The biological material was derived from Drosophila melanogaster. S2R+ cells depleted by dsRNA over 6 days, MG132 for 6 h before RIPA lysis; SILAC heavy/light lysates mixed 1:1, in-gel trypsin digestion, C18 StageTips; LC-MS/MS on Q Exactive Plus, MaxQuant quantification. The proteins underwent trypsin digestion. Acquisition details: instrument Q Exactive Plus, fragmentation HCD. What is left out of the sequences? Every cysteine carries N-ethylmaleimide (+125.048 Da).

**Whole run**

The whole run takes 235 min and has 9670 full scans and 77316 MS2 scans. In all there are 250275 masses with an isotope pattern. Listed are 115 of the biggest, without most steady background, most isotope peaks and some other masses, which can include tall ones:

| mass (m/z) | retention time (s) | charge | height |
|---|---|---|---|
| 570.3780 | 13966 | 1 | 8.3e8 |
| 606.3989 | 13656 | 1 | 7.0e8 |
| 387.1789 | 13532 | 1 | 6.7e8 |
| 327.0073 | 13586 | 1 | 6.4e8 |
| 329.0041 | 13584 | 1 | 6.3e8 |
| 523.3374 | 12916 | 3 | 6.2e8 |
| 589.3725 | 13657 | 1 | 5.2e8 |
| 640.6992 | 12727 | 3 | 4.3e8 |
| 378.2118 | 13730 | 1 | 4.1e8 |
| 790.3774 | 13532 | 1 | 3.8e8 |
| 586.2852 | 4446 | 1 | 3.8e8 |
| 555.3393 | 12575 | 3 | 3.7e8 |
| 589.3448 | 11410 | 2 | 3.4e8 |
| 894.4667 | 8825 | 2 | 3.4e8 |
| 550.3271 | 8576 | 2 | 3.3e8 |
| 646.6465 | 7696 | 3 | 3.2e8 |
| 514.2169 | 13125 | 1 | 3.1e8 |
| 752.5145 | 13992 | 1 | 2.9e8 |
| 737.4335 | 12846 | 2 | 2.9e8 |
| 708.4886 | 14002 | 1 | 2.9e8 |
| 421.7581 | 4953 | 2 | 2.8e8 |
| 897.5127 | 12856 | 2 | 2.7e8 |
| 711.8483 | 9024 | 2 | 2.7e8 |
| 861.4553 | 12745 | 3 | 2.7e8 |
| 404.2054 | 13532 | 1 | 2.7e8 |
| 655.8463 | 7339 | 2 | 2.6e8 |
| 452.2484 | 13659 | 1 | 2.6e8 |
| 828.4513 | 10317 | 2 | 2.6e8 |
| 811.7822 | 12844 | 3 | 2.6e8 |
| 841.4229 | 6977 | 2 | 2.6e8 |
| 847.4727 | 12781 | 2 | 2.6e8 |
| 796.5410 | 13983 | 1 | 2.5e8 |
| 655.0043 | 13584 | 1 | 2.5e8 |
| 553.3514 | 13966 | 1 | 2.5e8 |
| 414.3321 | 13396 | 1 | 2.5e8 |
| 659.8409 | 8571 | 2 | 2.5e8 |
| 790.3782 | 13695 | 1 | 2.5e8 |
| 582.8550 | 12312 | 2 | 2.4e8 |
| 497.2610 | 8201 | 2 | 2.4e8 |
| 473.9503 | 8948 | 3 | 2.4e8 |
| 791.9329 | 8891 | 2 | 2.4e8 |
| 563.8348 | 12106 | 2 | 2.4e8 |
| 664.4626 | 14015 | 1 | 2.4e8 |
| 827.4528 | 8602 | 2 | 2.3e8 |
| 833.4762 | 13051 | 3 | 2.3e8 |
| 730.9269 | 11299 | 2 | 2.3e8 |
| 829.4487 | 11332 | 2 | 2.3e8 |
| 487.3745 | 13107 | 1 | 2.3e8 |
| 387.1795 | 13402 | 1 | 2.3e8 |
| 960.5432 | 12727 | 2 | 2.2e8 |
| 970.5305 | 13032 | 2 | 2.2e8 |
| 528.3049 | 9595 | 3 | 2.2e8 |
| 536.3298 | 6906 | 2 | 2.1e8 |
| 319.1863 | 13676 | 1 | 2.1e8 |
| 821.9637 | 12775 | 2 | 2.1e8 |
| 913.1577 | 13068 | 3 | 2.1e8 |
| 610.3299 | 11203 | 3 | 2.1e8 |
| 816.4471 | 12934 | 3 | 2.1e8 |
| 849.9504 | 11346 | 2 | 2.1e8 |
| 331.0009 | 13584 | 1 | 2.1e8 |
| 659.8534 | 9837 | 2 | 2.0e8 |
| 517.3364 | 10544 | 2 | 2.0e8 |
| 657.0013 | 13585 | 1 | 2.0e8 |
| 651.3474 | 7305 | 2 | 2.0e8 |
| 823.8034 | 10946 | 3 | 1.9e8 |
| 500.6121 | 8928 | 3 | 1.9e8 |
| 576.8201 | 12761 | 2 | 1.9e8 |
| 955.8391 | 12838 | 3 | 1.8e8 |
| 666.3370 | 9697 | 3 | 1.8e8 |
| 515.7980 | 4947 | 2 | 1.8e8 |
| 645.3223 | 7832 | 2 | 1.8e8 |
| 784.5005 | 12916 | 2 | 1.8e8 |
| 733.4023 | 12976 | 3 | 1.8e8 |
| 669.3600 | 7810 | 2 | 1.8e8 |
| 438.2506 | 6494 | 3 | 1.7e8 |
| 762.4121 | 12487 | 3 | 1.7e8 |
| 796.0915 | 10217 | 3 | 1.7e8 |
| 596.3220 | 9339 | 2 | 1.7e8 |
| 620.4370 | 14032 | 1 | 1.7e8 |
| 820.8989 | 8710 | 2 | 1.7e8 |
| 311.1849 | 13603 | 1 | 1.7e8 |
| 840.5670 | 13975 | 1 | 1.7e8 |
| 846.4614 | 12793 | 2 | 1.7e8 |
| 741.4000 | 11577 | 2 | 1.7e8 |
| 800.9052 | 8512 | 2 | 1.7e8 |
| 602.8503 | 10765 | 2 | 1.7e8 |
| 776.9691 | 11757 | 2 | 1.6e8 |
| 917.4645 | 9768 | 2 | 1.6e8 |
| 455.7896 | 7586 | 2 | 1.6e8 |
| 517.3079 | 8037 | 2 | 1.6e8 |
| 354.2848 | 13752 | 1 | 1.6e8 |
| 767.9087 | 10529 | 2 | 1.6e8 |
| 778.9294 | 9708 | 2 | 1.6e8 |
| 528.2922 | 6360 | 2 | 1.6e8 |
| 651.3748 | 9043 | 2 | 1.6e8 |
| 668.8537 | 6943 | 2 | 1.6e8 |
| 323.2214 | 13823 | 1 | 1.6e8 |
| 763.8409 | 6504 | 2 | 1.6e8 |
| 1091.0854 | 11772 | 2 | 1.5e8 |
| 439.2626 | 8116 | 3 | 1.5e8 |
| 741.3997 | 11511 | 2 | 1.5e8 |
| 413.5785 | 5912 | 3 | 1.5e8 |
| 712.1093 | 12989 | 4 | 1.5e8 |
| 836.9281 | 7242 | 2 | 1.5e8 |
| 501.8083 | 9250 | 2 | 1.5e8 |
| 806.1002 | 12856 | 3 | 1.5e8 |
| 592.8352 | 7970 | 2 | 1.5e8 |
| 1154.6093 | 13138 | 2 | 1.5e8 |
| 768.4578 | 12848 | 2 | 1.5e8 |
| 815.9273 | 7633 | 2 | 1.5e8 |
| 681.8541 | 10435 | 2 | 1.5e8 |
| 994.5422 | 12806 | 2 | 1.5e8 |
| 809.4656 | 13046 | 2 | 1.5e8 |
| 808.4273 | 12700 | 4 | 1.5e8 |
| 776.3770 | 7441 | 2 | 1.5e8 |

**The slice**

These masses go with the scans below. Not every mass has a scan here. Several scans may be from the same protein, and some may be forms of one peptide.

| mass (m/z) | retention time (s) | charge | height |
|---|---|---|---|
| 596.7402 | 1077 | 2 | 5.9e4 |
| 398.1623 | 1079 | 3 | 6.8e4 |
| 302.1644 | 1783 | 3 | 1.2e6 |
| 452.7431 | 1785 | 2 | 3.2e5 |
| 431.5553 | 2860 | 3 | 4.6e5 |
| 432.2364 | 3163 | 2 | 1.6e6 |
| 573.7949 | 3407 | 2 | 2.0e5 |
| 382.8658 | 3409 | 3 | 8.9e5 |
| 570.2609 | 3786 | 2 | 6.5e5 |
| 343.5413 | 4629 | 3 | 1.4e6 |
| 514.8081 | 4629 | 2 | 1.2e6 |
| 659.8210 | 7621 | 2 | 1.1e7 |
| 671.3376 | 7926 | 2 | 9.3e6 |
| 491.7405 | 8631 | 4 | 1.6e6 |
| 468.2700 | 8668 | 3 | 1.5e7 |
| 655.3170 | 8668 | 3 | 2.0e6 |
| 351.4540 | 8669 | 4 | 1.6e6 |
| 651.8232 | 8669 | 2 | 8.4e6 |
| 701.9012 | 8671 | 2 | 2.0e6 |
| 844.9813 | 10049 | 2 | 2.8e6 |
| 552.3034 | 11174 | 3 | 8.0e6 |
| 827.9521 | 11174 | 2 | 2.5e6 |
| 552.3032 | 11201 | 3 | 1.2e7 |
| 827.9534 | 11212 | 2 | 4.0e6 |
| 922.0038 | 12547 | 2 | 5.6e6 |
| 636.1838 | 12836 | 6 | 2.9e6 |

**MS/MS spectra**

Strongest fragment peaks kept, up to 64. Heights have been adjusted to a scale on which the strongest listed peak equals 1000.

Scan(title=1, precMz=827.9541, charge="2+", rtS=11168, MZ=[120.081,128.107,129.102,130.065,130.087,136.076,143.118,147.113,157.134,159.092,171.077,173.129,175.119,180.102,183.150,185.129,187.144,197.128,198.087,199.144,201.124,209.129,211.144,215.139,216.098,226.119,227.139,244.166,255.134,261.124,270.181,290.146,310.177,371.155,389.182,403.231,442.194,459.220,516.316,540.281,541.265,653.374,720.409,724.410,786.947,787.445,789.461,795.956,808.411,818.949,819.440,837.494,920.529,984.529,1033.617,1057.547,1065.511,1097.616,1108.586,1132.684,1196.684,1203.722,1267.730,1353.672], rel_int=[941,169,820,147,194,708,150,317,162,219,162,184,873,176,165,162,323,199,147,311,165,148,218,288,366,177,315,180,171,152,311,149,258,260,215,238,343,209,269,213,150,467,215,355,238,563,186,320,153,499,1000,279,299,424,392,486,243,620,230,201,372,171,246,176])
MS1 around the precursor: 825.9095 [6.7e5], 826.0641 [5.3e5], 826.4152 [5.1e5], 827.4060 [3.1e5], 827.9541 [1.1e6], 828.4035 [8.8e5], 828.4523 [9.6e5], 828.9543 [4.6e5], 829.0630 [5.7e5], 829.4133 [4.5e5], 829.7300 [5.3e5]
Annotation:
  175.119 y1 +R
  290.146 y2 +D
  403.231 y3 +L
  516.316 y4 +L
  653.374 y5 +H
  724.410 y6 +A
  837.494 y7 +L
  984.529 y8 +M(+15.99)
  1097.616 y9 +I
  1196.684 y10 +V
  1267.730 y11 +A
  720.409 y13++ +TA
  216.098 b2 +QS
  459.220 b5 +TAA
  920.529 y8-CH4SO
  1033.617 y9-CH4SO
  1132.684 y10-CH4SO
  1203.722 y11-CH4SO
  198.087 b2-H2O
  371.155 b4-NH3
  442.194 b5-NH3
  540.281 b6-H2O
  541.265 b6-NH3
  795.956 parent-CH4SO++
  818.949 parent-H2O++
  819.440 parent-NH3++
Putative peptide: QSTAAVIM(+15.99)LAHLLDR (99%)
Protein: Multifunctional protein r (r, P05990)

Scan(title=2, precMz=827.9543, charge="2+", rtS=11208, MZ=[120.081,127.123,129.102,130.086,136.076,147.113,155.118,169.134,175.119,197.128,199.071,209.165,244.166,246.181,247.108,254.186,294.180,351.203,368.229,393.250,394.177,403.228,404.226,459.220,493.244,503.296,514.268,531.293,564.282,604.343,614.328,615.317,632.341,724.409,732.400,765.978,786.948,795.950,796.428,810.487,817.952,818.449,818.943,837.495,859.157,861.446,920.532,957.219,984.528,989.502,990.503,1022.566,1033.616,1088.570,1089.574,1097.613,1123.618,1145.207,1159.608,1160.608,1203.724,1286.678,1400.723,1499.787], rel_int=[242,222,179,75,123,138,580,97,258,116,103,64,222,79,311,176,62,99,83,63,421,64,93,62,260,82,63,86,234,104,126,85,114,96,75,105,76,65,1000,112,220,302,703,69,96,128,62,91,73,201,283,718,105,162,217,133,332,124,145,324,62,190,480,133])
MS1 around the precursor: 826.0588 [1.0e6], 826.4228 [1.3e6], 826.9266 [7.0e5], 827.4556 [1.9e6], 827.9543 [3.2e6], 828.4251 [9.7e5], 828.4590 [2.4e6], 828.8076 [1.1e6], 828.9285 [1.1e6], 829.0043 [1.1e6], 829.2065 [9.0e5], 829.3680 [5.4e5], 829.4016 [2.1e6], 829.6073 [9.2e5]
Same precursor as scan 1. Recurring here: that scan's b5, y1, y3, y6, y7, y8 and y9.
Annotation:
  175.119 y1 +R
  403.228 y3 +LD
  724.409 y6 +AHL
  837.495 y7 +L
  984.528 y8 +M(+15.99)
  1097.613 y9 +I
  459.220 b5
  920.532 y8-CH4SO
  1033.616 y9-CH4SO
  1203.724 y11-CH4SO
  199.071 b2-NH3
  795.950 parent-CH4SO++
  818.943 parent-H2O++
Putative peptide: QSTAAVIM(+15.99)LAHLLDR (90%)
Protein: Multifunctional protein r (r, P05990)

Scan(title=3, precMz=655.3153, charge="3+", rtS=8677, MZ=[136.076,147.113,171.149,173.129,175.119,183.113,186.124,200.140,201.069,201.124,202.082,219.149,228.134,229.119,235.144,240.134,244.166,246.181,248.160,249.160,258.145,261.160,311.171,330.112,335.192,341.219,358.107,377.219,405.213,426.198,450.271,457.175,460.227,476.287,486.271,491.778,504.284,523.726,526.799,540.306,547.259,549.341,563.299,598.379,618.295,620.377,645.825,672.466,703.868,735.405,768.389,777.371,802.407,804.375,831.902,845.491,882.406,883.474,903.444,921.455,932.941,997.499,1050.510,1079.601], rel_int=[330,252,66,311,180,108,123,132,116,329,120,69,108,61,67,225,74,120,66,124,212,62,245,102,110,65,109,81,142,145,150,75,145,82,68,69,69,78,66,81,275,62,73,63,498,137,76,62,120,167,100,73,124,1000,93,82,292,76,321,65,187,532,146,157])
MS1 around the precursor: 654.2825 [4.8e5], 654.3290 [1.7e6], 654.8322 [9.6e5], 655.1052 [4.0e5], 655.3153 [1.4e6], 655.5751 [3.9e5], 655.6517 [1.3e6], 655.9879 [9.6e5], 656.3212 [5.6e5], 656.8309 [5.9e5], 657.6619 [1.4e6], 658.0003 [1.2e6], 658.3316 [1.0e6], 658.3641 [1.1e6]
Annotation:
  147.113 y1 +K
  248.160 y2 +T
  335.192 y3 +S
  845.491 y7
  491.778 y8++ +H
  1079.601 y9 +P
  540.306 y9++
  703.868 y11++ +VC
  768.389 y12++ +E
  932.941 y14++ +TC
  201.124 b2 +VT
  645.825 y10-NH3++
  183.113 b2-H2O
  173.129 a2
  457.175 internal-CEV
Putative peptide: VTCEVCPHHLFLSTK (99%)
Protein: Multifunctional protein r (r, P05990)

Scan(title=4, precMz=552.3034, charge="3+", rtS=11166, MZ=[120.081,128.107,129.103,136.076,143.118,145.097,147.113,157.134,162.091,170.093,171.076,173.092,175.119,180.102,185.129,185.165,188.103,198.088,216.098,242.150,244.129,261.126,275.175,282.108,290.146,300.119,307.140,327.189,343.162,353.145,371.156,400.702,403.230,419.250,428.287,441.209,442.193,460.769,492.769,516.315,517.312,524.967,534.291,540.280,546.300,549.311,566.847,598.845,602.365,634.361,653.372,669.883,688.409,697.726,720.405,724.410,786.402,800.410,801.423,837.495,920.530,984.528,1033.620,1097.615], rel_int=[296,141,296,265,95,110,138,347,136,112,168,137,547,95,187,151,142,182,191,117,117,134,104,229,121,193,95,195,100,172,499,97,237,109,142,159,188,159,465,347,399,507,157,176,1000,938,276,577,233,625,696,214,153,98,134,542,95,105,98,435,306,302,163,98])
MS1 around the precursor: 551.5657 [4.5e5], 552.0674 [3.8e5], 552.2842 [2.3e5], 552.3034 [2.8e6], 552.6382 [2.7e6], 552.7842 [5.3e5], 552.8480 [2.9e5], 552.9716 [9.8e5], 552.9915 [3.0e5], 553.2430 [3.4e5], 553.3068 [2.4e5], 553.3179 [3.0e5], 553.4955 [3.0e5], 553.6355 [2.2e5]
Same neutral mass as scan 1, at another charge and at about the same time. Recurring here: scan 1's y3, y4, y5, y6, y7, y8, y9 and y13++.
Annotation:
  175.119 y1 +R
  290.146 y2 +D
  403.230 y3 +L
  516.315 y4 +L
  653.372 y5 +H
  327.189 y5++
  724.410 y6 +A
  837.495 y7 +L
  419.250 y7++
  984.528 y8 +M(+15.99)
  492.769 y8++
  1097.615 y9 +I
  549.311 y9++
  598.845 y10++ +V
  634.361 y11++ +A
  669.883 y12++ +A
  720.405 y13++ +T
  216.098 b2 +QS
  920.530 y8-CH4SO
  460.769 y8-CH4SO++
  1033.620 y9-CH4SO
  517.312 y9-CH4SO++
  566.847 y10-CH4SO++
  602.365 y11-CH4SO++
  688.409 y13-CH4SO++
  198.088 b2-H2O
  300.119 b3-NH3
  371.156 b4-NH3
  441.209 b5-H2O
  442.193 b5-NH3
  540.280 b6-H2O
  188.103 a2
  546.300 parent-H2O+++
  145.097 internal-TA-CO
  157.134 internal-LA-CO
  173.092 internal-TA
  185.129 internal-LA
  242.150 internal-AAV
  244.129 internal-TAA
  261.126 internal-IM(+15.99)
Putative peptide: QSTAAVIM(+15.99)LAHLLDR (99%)
Protein: Multifunctional protein r (r, P05990)

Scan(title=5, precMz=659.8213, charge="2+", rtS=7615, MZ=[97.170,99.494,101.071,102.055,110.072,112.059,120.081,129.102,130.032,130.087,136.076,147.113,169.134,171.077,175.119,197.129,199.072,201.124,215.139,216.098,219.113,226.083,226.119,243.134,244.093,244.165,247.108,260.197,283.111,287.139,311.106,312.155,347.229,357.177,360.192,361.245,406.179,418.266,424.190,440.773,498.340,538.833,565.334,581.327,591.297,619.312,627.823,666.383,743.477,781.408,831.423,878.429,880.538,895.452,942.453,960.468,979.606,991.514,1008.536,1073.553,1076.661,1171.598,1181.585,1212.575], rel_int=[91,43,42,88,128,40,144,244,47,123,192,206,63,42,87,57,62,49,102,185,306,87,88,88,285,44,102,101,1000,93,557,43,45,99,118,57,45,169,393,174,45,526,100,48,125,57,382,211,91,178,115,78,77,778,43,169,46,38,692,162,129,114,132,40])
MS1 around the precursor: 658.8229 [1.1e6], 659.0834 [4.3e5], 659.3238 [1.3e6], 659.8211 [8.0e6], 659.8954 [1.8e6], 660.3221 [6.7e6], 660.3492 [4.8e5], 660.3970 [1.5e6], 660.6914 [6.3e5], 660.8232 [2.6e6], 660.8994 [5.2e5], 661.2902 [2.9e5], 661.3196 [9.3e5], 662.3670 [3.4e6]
Annotation:
  147.113 y1 +K
  260.197 y2 +L
  361.245 y3 +T
  418.266 y4 +G
  565.334 y5 +F
  666.383 y6 +T
  781.408 y7 +D
  895.452 y8 +N
  1008.536 y9 +L
  1171.598 y10 +Y
  311.106 b2 +M(+15.99)Y
  424.190 b3 +L
  129.102 y1-H2O
  130.087 y1-NH3
  878.429 y8-NH3
  991.514 y9-NH3
  247.108 b2-CH4SO
  360.192 b3-CH4SO
  406.179 b3-H2O
  283.111 a2
  627.823 parent-CH4SO++
  197.129 internal-TL-H2O
  215.139 internal-TL
  120.081 imm. F
  136.076 imm. Y
Putative peptide: M(+15.99)YLNDTFGTLK (99%)
Protein: Multifunctional protein r (r, P05990)

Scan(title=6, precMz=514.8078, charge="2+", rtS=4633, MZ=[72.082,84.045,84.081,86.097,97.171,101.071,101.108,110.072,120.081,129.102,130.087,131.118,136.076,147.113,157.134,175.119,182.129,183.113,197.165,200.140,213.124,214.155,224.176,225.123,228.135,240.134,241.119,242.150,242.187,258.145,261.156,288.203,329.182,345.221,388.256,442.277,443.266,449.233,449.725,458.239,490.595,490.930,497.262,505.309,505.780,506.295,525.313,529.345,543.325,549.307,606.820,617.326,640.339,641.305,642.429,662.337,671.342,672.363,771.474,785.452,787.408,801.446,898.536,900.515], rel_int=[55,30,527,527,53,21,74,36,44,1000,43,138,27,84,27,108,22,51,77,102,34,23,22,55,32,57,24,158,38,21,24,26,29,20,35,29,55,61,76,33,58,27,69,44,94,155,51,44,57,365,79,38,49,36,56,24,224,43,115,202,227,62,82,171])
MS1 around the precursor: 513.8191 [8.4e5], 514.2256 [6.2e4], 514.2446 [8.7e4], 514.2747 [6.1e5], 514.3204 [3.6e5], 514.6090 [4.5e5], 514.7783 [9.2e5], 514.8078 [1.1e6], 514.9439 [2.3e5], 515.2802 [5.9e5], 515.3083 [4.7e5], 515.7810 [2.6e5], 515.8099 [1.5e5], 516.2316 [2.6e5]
Annotation:
  175.119 y1 +R
  288.203 y2 +I
  529.345 y4 +QL
  642.429 y5 +I
  771.474 y6 +E
  900.515 y7 +E
  258.145 b2 +KE
  240.134 b2-H2O
  241.119 b2-NH3
  101.108 a1
  506.295 parent-NH3++
  84.045 imm. E-H2O
  84.081 imm. K-NH3
  86.097 imm. L/I
  101.071 imm. Q
Putative peptide: KEEIQLIR (99%)
Protein: Multifunctional protein r (r, P05990)
Likely also present: KILETPGLR (2+), giving b2 242.187, y4 442.277, y5 543.325, y6 672.363, y7 785.452, y8 898.536

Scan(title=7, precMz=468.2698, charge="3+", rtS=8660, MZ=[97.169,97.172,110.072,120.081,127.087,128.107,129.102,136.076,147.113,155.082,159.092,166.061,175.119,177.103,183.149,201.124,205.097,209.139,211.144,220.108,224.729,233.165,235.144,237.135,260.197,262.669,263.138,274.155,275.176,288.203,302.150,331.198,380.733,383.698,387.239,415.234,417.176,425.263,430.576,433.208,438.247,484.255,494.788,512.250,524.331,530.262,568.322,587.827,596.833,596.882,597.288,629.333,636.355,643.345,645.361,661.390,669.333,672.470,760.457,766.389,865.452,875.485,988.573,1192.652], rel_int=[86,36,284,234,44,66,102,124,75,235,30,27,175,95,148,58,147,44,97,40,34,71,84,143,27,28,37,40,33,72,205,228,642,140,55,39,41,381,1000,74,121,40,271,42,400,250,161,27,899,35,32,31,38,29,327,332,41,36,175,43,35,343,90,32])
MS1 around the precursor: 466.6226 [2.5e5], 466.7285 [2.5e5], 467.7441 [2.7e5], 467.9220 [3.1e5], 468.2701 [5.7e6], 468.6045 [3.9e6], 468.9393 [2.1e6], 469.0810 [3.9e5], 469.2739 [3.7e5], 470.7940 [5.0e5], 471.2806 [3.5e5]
Annotation:
  175.119 y1 +R
  288.203 y2 +L
  425.263 y3 +H
  524.331 y4 +V
  262.669 y4++
  661.390 y5 +H
  331.198 y5++
  760.457 y6 +V
  380.733 y6++
  875.485 y7 +D
  438.247 y7++
  988.573 y8 +I
  494.788 y8++
  568.322 y9++ +F
  1192.652 y10 +G
  596.833 y10++
  645.361 y11++ +P
  430.576 y11+++
  211.144 b2 +LP
  415.234 b4 +GF
  643.345 b6 +ID
  587.827 y10-H2O++
  636.355 y11-H2O++
  183.149 a2
  387.239 a4
  127.087 internal-PG-CO
  155.082 internal-PG
  177.103 internal-GF-CO
  205.097 internal-GF
  209.139 internal-VH-CO
  237.135 internal-VH
  302.150 internal-PGF
  433.208 internal-GFID
  530.262 internal-PGFID
  629.333 internal-PGFIDV
  110.072 imm. H
  120.081 imm. F
Putative peptide: LPGFIDVHVHLR (99%)
Protein: Multifunctional protein r (r, P05990)

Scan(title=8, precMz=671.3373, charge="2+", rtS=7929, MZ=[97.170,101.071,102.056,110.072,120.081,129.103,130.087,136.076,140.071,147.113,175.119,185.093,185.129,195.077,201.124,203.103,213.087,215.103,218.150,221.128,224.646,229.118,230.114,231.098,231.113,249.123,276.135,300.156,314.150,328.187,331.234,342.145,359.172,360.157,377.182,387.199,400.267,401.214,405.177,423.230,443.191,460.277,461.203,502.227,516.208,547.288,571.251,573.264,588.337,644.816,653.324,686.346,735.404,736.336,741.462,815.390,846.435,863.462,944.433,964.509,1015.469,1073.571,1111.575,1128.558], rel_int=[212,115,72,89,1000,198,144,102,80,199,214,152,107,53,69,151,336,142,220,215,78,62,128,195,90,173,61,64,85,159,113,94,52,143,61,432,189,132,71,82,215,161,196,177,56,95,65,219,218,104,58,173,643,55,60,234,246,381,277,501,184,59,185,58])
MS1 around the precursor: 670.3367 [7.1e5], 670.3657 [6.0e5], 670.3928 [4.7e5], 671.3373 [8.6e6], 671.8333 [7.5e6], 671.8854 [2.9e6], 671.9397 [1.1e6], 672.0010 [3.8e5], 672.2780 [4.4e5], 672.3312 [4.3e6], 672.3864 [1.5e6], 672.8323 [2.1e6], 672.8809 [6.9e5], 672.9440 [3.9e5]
Annotation:
  147.113 y1 +K
  218.150 y2 +A
  331.234 y3 +L
  460.277 y4 +E
  588.337 y5 +Q
  735.404 y6 +F
  863.462 y7 +Q
  964.509 y8 +T
  1111.575 y9 +F
  231.098 b2 +ET
  129.103 y1-H2O
  130.087 y1-NH3
  201.124 y2-NH3
  846.435 y7-NH3
  423.230 y7-H2O++
  547.288 y9-H2O++
  213.087 b2-H2O
  360.157 b3-H2O
  461.203 b4-H2O
  736.336 b6-H2O
  102.056 a1
  203.103 a2
  185.129 internal-LA
  221.128 internal-TF-CO
  230.114 internal-TQ
  231.113 internal-TF-H2O
  249.123 internal-TF
  276.135 internal-QF
  359.172 internal-FTQ-H2O
  377.182 internal-FTQ
  405.177 internal-FQE
  101.071 imm. Q
  120.081 imm. F
Putative peptide: ETFTQFQELAK (99%)
Protein: Multifunctional protein r (r, P05990)

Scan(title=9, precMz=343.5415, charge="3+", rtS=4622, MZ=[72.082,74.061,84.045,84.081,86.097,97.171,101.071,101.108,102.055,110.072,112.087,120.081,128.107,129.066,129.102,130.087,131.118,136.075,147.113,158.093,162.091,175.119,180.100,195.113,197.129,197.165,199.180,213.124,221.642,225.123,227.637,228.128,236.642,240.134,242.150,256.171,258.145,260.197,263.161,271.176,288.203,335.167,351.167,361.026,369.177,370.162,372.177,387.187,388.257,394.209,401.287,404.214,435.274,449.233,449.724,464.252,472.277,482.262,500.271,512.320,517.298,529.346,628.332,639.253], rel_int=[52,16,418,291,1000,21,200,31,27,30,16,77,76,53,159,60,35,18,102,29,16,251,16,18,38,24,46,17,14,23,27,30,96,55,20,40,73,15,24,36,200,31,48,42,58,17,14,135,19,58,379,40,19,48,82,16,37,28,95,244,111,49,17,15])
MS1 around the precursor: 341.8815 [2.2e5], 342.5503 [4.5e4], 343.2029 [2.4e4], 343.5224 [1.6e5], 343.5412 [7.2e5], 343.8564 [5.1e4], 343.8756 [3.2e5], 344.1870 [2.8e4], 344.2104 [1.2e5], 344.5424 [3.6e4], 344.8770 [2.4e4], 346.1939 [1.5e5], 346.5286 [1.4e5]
The same neutral mass as scan 6, at another charge and at about the same time. The peaks in common include that scan's b2, y1, y2 and y4.
Annotation:
  175.119 y1 +R
  288.203 y2 +I
  401.287 y3 +L
  529.346 y4 +Q
  258.145 b2 +KE
  387.187 b3 +E
  500.271 b4 +I
  628.332 b5 +Q
  158.093 y1-NH3
  271.176 y2-NH3
  512.320 y4-NH3
  240.134 b2-H2O
  369.177 b3-H2O
  370.162 b3-NH3
  482.262 b4-H2O
  101.108 a1
  472.277 a4
  242.150 internal-IQ
  372.177 internal-EEI
  84.045 imm. E-H2O
  84.081 imm. K-NH3
  86.097 imm. L/I
  101.071 imm. Q
  102.055 imm. E
  112.087 imm. R-NH3
Putative peptide: KEEIQLIR (99%)
Protein: Multifunctional protein r (r, P05990)

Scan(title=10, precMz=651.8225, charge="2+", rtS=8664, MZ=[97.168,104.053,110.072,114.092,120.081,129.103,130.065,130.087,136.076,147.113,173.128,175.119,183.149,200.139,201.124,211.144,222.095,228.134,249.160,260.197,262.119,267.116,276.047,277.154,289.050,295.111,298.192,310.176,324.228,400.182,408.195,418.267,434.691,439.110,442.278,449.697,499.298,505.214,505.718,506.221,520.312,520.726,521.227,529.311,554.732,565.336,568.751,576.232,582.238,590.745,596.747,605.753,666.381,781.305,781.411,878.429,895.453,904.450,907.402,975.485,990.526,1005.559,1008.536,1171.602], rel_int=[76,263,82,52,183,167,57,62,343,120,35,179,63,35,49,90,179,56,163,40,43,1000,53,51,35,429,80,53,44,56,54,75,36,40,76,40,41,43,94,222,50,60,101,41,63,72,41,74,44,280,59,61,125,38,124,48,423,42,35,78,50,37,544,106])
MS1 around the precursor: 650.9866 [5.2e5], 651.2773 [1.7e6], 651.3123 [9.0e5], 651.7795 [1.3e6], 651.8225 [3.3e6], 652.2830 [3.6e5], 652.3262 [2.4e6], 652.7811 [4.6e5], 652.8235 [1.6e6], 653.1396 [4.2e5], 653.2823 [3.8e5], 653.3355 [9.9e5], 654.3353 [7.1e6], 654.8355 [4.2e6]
Against scan 5, the neutral mass is about 16.00 Da lighter. The peaks in common include scan 5's y2, y4, y5, y6, y7, y8, y9 and y10. Shifted by that mass: that scan's b2 to 295.111, b3 to 408.195.
Annotation:
  147.113 y1 +K
  260.197 y2 +L
  418.267 y4 +GT
  565.336 y5 +F
  666.381 y6 +T
  781.411 y7 +D
  895.453 y8 +N
  1008.536 y9 +L
  1171.602 y10 +Y
  295.111 b2 +MY
  408.195 b3 +L
  129.103 y1-H2O
  130.087 y1-NH3
  878.429 y8-NH3
  990.526 y9-H2O
  505.214 b4-NH3
  267.116 a2
  200.139 internal-LN-CO
  228.134 internal-LN
  249.160 internal-YL-CO
  277.154 internal-YL
  506.221 internal-YLND
  104.053 imm. M
  120.081 imm. F
  136.076 imm. Y
Putative peptide: MYLNDTFGTLK (99%)
Protein: Multifunctional protein r (r, P05990)

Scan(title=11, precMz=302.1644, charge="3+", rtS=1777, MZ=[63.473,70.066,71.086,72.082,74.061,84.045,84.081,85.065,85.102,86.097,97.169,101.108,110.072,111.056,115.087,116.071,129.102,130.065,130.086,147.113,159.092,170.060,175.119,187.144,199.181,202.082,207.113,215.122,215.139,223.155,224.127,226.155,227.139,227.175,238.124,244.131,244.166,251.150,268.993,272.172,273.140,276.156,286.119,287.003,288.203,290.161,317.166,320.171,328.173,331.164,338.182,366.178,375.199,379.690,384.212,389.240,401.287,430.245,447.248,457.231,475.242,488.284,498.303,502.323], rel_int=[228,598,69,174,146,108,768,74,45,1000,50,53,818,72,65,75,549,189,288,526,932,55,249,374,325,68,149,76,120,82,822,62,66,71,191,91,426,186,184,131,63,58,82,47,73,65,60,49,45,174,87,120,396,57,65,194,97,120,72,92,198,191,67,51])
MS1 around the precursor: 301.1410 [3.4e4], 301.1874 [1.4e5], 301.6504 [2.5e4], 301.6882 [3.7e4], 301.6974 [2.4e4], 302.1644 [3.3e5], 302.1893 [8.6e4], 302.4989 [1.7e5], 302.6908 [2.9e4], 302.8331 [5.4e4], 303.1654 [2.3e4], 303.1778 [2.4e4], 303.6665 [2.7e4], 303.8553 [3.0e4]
Annotation:
  147.113 y1 +K
  74.061 y1++
  244.166 y2 +P
  430.245 y3 +W
  384.212 y6++ +LSH
  251.150 b2 +HL
  338.182 b3 +S
  475.242 b4 +H
  238.124 b4++
  331.164 b5++ +W
  379.690 b6++ +P
  129.102 y1-H2O
  130.086 y1-NH3
  226.155 y2-H2O
  227.139 y2-NH3
  207.113 y3-NH3++
  320.171 b3-H2O
  457.231 b4-H2O
  223.155 a2
  447.248 a4
  70.066 imm. P
  84.081 imm. K-NH3
  86.097 imm. L/I
  101.108 imm. K
  110.072 imm. H
  159.092 imm. W
Putative peptide: HLSHWPK (99%)
Protein: Multifunctional protein r (r, P05990)

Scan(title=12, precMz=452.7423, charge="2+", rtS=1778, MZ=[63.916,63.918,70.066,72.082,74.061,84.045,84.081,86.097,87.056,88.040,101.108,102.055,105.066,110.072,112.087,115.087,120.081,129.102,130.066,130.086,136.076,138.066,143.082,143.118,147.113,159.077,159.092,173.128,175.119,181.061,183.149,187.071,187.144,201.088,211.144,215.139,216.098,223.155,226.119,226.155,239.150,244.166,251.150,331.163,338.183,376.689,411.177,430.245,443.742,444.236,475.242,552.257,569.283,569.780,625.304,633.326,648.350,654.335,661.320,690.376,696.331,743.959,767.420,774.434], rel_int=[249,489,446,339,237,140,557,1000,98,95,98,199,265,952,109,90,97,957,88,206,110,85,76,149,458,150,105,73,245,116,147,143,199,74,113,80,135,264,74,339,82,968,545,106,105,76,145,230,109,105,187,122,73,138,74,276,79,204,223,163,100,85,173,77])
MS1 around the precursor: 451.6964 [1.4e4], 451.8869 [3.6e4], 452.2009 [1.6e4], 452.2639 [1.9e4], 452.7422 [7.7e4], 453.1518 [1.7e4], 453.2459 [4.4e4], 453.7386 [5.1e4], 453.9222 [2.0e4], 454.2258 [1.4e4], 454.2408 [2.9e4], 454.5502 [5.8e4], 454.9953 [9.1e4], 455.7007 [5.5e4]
The same neutral mass as scan 11, at another charge and at about the same time. Shared peaks include that scan's b2, b3, b4, b5++, y1, y2 and y3.
Annotation:
  147.113 y1 +K
  244.166 y2 +P
  430.245 y3 +W
  654.335 y5 +SH
  767.420 y6 +L
  251.150 b2 +HL
  338.183 b3 +S
  475.242 b4 +H
  661.320 b5 +W
  331.163 b5++
  129.102 y1-H2O
  130.086 y1-NH3
  226.155 y2-H2O
  223.155 a2
  633.326 a5
  443.742 parent-H2O++
  411.177 internal-SHW
  70.066 imm. P
  84.081 imm. K-NH3
  86.097 imm. L/I
  101.108 imm. K
  110.072 imm. H
  159.092 imm. W
Putative peptide: HLSHWPK (99%)
Protein: Multifunctional protein r (r, P05990)

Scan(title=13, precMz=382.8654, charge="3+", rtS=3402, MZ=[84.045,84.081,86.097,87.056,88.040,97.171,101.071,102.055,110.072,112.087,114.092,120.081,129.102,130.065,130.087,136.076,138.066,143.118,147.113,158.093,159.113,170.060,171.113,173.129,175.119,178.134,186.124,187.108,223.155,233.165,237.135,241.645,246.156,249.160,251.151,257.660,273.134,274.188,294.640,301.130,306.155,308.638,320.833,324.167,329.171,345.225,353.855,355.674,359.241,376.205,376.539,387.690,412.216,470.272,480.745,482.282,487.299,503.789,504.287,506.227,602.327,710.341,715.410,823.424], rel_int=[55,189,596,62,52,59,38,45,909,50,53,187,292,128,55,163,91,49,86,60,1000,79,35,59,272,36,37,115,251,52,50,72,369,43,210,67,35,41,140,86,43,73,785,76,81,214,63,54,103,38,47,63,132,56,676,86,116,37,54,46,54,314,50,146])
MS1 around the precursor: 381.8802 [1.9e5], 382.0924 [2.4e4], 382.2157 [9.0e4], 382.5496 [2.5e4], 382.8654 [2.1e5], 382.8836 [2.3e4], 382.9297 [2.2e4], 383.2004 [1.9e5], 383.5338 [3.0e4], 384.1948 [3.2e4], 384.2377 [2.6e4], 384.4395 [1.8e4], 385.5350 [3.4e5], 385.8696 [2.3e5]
Annotation:
  175.119 y1 +R
  246.156 y2 +A
  345.225 y3 +V
  482.282 y4 +H
  241.645 y4++
  710.341 y5 +C
  355.674 y5++
  823.424 y6 +I
  412.216 y6++
  480.745 y7++ +H
  320.833 y7+++
  353.855 y8+++ +V
  187.108 b2 +SV
  324.167 b3 +H
  158.093 y1-NH3
  306.155 b3-H2O
  159.113 a2
  143.118 internal-VA-CO
  171.113 internal-VA
  223.155 internal-HI-CO
  237.135 internal-VH
  251.151 internal-HI
  86.097 imm. L/I
  110.072 imm. H
  112.087 imm. R-NH3
Putative peptide: SVHICHVAR (99%)
Protein: Multifunctional protein r (r, P05990)

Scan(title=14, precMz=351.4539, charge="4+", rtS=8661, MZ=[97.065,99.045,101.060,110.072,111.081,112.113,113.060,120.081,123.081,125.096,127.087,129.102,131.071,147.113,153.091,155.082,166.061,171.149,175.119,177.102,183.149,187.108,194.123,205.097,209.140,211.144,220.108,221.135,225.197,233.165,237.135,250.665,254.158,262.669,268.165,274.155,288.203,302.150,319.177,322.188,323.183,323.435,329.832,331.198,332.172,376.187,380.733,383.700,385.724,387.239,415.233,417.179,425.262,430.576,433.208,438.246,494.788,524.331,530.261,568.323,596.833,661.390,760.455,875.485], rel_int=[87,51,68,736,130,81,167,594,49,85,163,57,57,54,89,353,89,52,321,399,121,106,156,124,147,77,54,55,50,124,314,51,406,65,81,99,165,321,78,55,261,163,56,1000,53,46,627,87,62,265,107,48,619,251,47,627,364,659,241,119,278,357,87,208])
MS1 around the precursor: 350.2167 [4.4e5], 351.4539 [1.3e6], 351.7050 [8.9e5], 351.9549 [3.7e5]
Same neutral mass as scan 7, in a different charge state and at about the same time. Recurring here: scan 7's y6, y6++, y7, y7++, y8++, y9++, y10++ and y11+++.
Annotation:
  175.119 y1 +R
  288.203 y2 +L
  425.262 y3 +H
  524.331 y4 +V
  262.669 y4++
  661.390 y5 +H
  331.198 y5++
  221.135 y5+++
  760.455 y6 +V
  380.733 y6++
  254.158 y6+++
  875.485 y7 +D
  438.246 y7++
  494.788 y8++ +I
  568.323 y9++ +F
  596.833 y10++ +G
  430.576 y11+++ +P
  323.183 y11++++
  211.144 b2 +LP
  268.165 b3 +G
  415.233 b4 +F
  183.149 a2
  387.239 a4
  127.087 internal-PG-CO
  155.082 internal-PG
  177.102 internal-GF-CO
  205.097 internal-GF
  209.140 internal-VH-CO
  237.135 internal-VH
  302.150 internal-PGF
  376.187 internal-FID
  433.208 internal-GFID
  530.261 internal-PGFID
  110.072 imm. H
  120.081 imm. F
  323.435 y11++++ M+1
Putative peptide: LPGFIDVHVHLR (99%)
Protein: Multifunctional protein r (r, P05990)

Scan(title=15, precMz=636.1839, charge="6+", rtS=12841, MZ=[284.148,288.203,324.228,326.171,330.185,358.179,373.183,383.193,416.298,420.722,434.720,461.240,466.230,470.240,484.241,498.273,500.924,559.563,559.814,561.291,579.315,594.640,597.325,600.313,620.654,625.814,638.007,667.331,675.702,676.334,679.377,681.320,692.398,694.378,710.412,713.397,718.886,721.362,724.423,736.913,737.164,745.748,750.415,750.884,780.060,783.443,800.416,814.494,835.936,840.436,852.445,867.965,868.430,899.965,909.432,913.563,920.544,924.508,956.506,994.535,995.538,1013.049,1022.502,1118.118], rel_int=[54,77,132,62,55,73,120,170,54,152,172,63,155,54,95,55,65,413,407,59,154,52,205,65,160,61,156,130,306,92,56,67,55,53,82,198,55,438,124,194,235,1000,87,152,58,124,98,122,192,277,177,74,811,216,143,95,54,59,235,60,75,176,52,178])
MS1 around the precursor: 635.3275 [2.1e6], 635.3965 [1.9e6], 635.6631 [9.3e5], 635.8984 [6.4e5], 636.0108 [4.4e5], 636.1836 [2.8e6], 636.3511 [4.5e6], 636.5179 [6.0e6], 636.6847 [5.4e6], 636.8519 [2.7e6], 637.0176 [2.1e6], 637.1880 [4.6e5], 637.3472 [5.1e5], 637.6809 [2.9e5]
Annotation:
  416.298 y3 +IKR
  750.884 y12++
  500.924 y12+++
  800.416 y13++ +V
  835.936 y14++ +A
  899.965 y15++ +Q
  600.313 y15+++
  956.506 y16++ +L
  638.007 y16+++
  1013.049 y17++ +L
  675.702 y17+++
  713.397 y18+++ +L
  1118.118 y19++ +P
  745.748 y19+++
  783.443 y20+++ +L
  373.183 b3 +SER
  470.240 b4 +P
  284.148 b5++ +P
  721.362 b7 +PG
  868.430 b8 +F
  434.720 b8++
  1022.502 b10 +PG
  561.291 b11++ +V
  625.814 b12++ +E
  676.334 b13++ +T
  718.886 y12-CH4SO++
  867.965 y15-CH4SO++
  924.508 y16-CH4SO++
  667.331 b13-H2O++
  840.436 a8
  324.228 internal-ILP
  383.193 internal-PGVE
  484.241 internal-PGVET
  597.325 internal-PGVETI
Putative peptide: SERPPPGFPGVETILPLLLQAVHEGRLTM(+15.99)EDIKR (99%)
Protein: Multifunctional protein r (r, P05990)

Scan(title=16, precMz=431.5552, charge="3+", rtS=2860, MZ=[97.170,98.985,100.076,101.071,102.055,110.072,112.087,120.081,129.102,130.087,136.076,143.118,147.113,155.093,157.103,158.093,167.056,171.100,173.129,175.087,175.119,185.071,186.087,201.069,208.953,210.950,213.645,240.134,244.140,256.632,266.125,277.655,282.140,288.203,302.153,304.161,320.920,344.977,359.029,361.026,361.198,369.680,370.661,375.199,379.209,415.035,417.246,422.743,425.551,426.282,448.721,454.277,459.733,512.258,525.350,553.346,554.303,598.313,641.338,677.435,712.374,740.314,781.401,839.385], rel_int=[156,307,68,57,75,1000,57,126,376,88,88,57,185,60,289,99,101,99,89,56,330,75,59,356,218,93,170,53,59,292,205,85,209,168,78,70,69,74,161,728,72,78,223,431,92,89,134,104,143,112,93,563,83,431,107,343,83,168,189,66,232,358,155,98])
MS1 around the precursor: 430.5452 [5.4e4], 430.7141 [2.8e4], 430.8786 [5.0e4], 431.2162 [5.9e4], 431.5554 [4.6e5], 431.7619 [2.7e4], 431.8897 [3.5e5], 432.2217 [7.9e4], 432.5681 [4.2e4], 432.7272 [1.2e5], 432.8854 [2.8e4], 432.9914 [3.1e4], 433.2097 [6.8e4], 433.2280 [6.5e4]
Annotation:
  175.119 y1 +R
  304.161 y2 +E
  375.199 y3 +A
  512.258 y4 +H
  256.632 y4++
  740.314 y5 +C
  370.661 y5++
  839.385 y6 +V
  244.140 b2 +RS
  171.100 b3++ +P
  454.277 b4 +I
  553.346 b5 +V
  781.401 b6 +C
  459.733 b7++ +H
  158.093 y1-NH3
  426.282 a4
  525.350 a5
  425.551 parent-H2O+++
  102.055 imm. E
  110.072 imm. H
  112.087 imm. R-NH3
Putative peptide: RSPIVCHAER (99%)
Protein: Multifunctional protein r (r, P05990)

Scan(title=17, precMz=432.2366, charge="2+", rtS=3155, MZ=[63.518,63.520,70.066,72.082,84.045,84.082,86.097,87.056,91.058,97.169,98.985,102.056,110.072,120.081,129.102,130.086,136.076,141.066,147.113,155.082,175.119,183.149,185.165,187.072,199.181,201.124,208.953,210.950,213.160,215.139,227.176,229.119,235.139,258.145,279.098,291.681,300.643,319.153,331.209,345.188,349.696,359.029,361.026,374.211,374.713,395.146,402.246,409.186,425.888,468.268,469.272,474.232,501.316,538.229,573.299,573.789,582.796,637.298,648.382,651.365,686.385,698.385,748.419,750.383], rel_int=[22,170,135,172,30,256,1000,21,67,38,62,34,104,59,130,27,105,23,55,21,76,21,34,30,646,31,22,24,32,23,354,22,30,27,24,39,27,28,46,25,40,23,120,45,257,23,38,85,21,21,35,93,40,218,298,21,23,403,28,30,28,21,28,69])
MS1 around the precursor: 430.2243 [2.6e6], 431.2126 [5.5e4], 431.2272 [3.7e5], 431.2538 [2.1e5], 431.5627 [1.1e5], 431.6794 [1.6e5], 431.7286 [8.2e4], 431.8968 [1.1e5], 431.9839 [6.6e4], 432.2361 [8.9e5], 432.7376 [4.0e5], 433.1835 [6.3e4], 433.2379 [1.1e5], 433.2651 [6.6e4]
Annotation:
  175.119 y1 +R
  409.186 y3 +SM(+15.99)
  538.229 y4 +E
  637.298 y5 +V
  319.153 y5++
  750.383 y6 +L
  227.176 b2 +LL
  345.188 y3-CH4SO
  474.232 y4-CH4SO
  573.299 y5-CH4SO
  686.385 y6-CH4SO
  199.181 a2
  185.165 internal-LV-CO
  201.124 internal-VE-CO
  213.160 internal-LV
  229.119 internal-VE
  72.082 imm. V
  84.045 imm. E-H2O
  86.097 imm. L/I
  102.056 imm. E
Putative peptide: LLVESM(+15.99)R (75%)
Protein: Multifunctional protein r (r, P05990), if the peptide is right

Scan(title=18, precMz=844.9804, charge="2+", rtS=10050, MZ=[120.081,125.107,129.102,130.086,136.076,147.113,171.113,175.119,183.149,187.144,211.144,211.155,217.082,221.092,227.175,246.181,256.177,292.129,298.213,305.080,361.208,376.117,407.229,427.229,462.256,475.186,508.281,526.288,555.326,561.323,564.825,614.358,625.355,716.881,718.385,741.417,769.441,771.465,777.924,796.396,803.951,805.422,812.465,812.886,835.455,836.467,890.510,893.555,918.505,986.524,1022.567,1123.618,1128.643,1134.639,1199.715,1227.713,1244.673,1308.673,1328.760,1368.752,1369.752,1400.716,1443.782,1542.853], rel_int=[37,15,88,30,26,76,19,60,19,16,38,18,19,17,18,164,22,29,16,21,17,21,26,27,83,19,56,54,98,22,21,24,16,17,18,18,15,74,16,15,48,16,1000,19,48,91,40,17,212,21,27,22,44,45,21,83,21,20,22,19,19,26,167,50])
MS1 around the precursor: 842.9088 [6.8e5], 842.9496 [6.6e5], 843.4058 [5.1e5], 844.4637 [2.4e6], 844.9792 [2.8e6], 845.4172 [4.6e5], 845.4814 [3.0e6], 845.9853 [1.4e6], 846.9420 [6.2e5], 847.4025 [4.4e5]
Annotation:
  147.113 y1 +K
  246.181 y2 +V
  361.208 y3 +D
  462.256 y4 +T
  561.323 y5 +V
  771.465 y7 +PL
  1134.639 y10 +YSI
  555.326 b5
  718.385 b6 +Y
  805.422 b7 +S
  918.505 b8 +I
  508.281 b9++ +P
  1128.643 b10 +L
  564.825 b10++
  1227.713 b11 +V
  614.358 b11++
  1328.760 b12 +T
  1443.782 b13 +D
  1542.853 b14 +V
  129.102 y1-H2O
  130.086 y1-NH3
  890.510 a8
  1199.715 a11
  836.467 parent-NH3++
  171.113 internal-AV
  183.149 internal-IP-CO
  211.144 internal-IP
  217.082 internal-TD
  526.288 internal-PLVTD
  625.355 internal-PLVTDV
  136.076 imm. Y
Putative peptide: RLAVDYSIPLVTDVK (99%)
Protein: Multifunctional protein r (r, P05990)

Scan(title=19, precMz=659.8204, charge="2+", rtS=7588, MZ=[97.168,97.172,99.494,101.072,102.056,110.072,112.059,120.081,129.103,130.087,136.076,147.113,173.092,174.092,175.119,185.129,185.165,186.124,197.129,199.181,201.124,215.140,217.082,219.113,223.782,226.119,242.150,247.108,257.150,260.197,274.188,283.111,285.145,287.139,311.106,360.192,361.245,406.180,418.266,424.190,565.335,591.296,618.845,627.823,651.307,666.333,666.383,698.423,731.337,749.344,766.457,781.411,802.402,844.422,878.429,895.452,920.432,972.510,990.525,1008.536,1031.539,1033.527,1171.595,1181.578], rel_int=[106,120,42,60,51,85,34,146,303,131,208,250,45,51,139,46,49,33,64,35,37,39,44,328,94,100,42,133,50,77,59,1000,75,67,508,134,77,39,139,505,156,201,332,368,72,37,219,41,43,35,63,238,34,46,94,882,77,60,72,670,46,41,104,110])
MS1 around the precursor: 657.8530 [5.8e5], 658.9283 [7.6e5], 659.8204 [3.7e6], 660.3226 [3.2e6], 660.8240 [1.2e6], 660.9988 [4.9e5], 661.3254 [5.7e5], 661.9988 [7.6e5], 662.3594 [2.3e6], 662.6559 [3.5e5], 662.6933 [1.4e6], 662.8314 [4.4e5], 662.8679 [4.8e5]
The same precursor as scan 5 and at about the same time. Recurring here: that scan's y3, y4, y5, y6, y7, y8, y9 and y10.
Annotation:
  147.113 y1 +K
  260.197 y2 +L
  361.245 y3 +T
  418.266 y4 +G
  565.335 y5 +F
  666.383 y6 +T
  781.411 y7 +D
  895.452 y8 +N
  1008.536 y9 +L
  1171.595 y10 +Y
  311.106 b2 +M(+15.99)Y
  424.190 b3 +L
  129.103 y1-H2O
  130.087 y1-NH3
  878.429 y8-NH3
  990.525 y9-H2O
  247.108 b2-CH4SO
  360.192 b3-CH4SO
  406.180 b3-H2O
  283.111 a2
  627.823 parent-CH4SO++
  651.307 parent-NH3++
  197.129 internal-TL-H2O
  215.140 internal-TL
  217.082 internal-DT
  120.081 imm. F
  136.076 imm. Y
Putative peptide: M(+15.99)YLNDTFGTLK (99%)
Protein: Multifunctional protein r (r, P05990)

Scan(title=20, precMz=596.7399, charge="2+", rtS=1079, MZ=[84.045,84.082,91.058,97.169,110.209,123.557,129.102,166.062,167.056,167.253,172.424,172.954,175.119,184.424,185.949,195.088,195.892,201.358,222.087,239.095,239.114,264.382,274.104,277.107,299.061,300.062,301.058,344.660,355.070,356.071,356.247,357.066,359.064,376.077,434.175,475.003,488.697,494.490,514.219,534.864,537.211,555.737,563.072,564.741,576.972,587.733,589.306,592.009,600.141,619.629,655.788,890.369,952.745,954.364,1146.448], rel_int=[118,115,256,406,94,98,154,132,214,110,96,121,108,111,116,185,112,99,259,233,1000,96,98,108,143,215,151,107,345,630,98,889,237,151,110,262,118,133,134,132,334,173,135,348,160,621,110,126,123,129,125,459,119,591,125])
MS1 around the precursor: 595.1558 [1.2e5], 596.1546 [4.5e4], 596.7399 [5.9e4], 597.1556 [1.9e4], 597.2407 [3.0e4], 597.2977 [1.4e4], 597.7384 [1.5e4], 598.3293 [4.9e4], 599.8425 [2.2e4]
Annotation:
  175.119 y1 +R
  954.364 y7
  239.114 b2 +TH
  890.369 y7-CH4SO
  537.211 y8-H2O++
  564.741 parent-CH4SO++
  587.733 parent-H2O++
Putative peptide: THTDCM(+15.99)TSR (90%)
Protein: Multifunctional protein r (r, P05990)

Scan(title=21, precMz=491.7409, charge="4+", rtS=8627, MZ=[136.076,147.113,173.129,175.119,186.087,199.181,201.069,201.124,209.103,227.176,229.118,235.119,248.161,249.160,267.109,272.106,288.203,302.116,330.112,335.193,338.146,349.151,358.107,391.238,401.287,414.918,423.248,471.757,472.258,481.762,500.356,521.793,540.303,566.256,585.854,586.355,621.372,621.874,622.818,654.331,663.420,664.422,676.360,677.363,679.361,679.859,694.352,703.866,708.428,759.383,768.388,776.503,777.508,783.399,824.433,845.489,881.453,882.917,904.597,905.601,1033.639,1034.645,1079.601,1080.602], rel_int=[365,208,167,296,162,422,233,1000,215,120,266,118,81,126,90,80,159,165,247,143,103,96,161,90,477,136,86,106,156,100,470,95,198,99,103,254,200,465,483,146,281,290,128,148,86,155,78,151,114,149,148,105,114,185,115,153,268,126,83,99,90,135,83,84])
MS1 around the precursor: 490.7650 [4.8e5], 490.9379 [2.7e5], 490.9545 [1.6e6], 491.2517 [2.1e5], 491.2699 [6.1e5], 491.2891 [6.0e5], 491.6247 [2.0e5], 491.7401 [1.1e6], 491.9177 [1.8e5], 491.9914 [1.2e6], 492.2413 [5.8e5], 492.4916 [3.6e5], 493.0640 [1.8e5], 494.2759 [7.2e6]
Same neutral mass as scan 3, in a different charge state. Shared peaks include scan 3's y1, y2, y3, y7, y9, y9++, y11++ and y12++.
Annotation:
  147.113 y1 +K
  248.161 y2 +T
  335.193 y3 +S
  708.428 y6 +LFL
  845.489 y7 +H
  423.248 y7++
  1079.601 y9 +PH
  540.303 y9++
  654.331 y10++ +C
  703.866 y11++ +V
  768.388 y12++ +E
  201.124 b2 +VT
  759.383 y12-H2O++
  173.129 a2
  1080.602 y9 M+1
Putative peptide: VTCEVCPHHLFLSTK (99%)
Protein: Multifunctional protein r (r, P05990)

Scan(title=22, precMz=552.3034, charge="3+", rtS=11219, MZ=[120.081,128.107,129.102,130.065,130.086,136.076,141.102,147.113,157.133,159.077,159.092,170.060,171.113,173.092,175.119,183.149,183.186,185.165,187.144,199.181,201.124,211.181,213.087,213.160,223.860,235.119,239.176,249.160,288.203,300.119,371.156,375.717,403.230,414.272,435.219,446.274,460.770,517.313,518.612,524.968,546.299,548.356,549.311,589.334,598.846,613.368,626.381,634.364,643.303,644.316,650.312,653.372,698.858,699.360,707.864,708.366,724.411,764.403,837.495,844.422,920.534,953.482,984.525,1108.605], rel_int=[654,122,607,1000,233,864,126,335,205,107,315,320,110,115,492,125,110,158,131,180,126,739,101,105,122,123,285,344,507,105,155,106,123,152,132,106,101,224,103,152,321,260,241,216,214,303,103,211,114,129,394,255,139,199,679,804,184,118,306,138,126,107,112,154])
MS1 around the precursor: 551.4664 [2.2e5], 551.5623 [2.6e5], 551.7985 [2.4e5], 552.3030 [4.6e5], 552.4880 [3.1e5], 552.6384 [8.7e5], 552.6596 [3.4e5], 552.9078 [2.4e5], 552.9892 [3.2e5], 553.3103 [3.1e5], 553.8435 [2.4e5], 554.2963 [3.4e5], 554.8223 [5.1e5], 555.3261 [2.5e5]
Same precursor as scan 4. The peaks in common include scan 4's y3, y5, y6, y7, y8, y9++, y10++ and y11++.
Annotation:
  175.119 y1 +R
  403.230 y3 +LD
  653.372 y5 +HL
  724.411 y6 +A
  837.495 y7 +L
  984.525 y8 +M(+15.99)
  549.311 y9++ +I
  598.846 y10++ +V
  634.364 y11++ +A
  920.534 y8-CH4SO
  517.313 y9-CH4SO++
  300.119 b3-NH3
  371.156 b4-NH3
  546.299 parent-H2O+++
Putative peptide: QSTAAVIM(+15.99)LAHLLDR (98%)
Protein: Multifunctional protein r (r, P05990)

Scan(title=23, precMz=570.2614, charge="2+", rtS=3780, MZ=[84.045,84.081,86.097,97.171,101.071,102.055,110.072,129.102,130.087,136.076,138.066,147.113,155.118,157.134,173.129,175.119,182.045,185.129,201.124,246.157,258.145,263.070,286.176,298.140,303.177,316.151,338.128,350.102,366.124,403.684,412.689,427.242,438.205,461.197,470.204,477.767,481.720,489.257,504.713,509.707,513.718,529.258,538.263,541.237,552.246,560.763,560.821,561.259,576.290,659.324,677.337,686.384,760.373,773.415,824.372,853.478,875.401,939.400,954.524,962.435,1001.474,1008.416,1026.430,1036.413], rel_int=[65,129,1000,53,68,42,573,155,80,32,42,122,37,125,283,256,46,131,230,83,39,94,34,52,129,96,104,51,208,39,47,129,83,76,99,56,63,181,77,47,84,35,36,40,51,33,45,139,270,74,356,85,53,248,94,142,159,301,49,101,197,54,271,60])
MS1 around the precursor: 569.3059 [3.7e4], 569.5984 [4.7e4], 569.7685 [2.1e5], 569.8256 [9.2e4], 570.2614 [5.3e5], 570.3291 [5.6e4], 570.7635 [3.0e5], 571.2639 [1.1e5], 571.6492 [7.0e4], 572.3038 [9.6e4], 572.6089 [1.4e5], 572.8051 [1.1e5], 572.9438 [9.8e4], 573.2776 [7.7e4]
Annotation:
  175.119 y1 +R
  303.177 y2 +Q
  489.257 y3 +W
  576.290 y4 +S
  677.337 y5 +T
  824.372 y6 +M(+15.99)
  412.689 y6++
  939.400 y7 +D
  470.204 y7++
  1026.430 y8 +S
  513.718 y8++
  201.124 b2 +LS
  316.151 b3 +D
  659.324 y5-H2O
  760.373 y6-CH4SO
  403.684 y6-H2O++
  875.401 y7-CH4SO
  438.205 y7-CH4SO++
  461.197 y7-H2O++
  962.435 y8-CH4SO
  1008.416 y8-H2O
  481.720 y8-CH4SO++
  504.713 y8-H2O++
  298.140 b3-H2O
  173.129 a2
  538.263 parent-CH4SO++
  561.259 parent-H2O++
  263.070 internal-DM(+15.99)
  350.102 internal-SDM(+15.99)
  84.045 imm. Q-NH3
  86.097 imm. L/I
  101.071 imm. Q
Putative peptide: LSDM(+15.99)TSWQR (99%)
Protein: Multifunctional protein r (r, P05990)

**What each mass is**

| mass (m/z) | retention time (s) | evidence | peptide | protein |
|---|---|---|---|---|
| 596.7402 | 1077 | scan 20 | THTDCM(+15.99)TSR | r |
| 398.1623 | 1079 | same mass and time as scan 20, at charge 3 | THTDCM(+15.99)TSR | r |
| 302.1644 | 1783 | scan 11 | HLSHWPK | r |
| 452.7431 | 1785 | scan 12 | HLSHWPK | r |
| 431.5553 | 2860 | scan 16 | RSPIVCHAER | r |
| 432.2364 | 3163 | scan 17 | LLVESM(+15.99)R (uncertain) | r, if the peptide is right |
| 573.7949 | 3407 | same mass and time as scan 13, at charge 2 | SVHICHVAR | r |
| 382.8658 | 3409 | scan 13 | SVHICHVAR | r |
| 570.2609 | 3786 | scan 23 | LSDM(+15.99)TSWQR | r |
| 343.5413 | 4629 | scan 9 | KEEIQLIR | r |
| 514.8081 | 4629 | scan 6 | KEEIQLIR | r |
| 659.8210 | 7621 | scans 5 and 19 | M(+15.99)YLNDTFGTLK | r |
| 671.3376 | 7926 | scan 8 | ETFTQFQELAK | r |
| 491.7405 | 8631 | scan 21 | VTCEVCPHHLFLSTK | r |
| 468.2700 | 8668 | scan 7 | LPGFIDVHVHLR | r |
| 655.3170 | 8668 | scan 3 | VTCEVCPHHLFLSTK | r |
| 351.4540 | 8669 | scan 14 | LPGFIDVHVHLR | r |
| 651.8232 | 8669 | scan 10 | MYLNDTFGTLK | r |
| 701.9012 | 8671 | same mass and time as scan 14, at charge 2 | LPGFIDVHVHLR | r |
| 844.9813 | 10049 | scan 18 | RLAVDYSIPLVTDVK | r |
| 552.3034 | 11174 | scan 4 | QSTAAVIM(+15.99)LAHLLDR | r |
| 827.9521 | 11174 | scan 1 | QSTAAVIM(+15.99)LAHLLDR | r |
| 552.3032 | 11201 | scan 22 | QSTAAVIM(+15.99)LAHLLDR | r |
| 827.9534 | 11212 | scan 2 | QSTAAVIM(+15.99)LAHLLDR | r |
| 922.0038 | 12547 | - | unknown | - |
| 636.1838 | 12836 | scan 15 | SERPPPGFPGVETILPLLLQAVHEGRLTM(+15.99)EDIKR | r |

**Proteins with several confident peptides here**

- Scans 1, 2, 3, 4, 5, 6, 7, 8, 9, 10, 11, 12, 13, 14, 15, 16, 18, 19, 20, 21, 22 and 23: 13 peptides of Multifunctional protein r (r, P05990). These scans cover residues 1432-1446, 1466-1474, 1479-1490, 1529-1539, 1572-1640, 1649-1663 and 1712-1745 of its 2224 residues. Scan 17 may belong here too.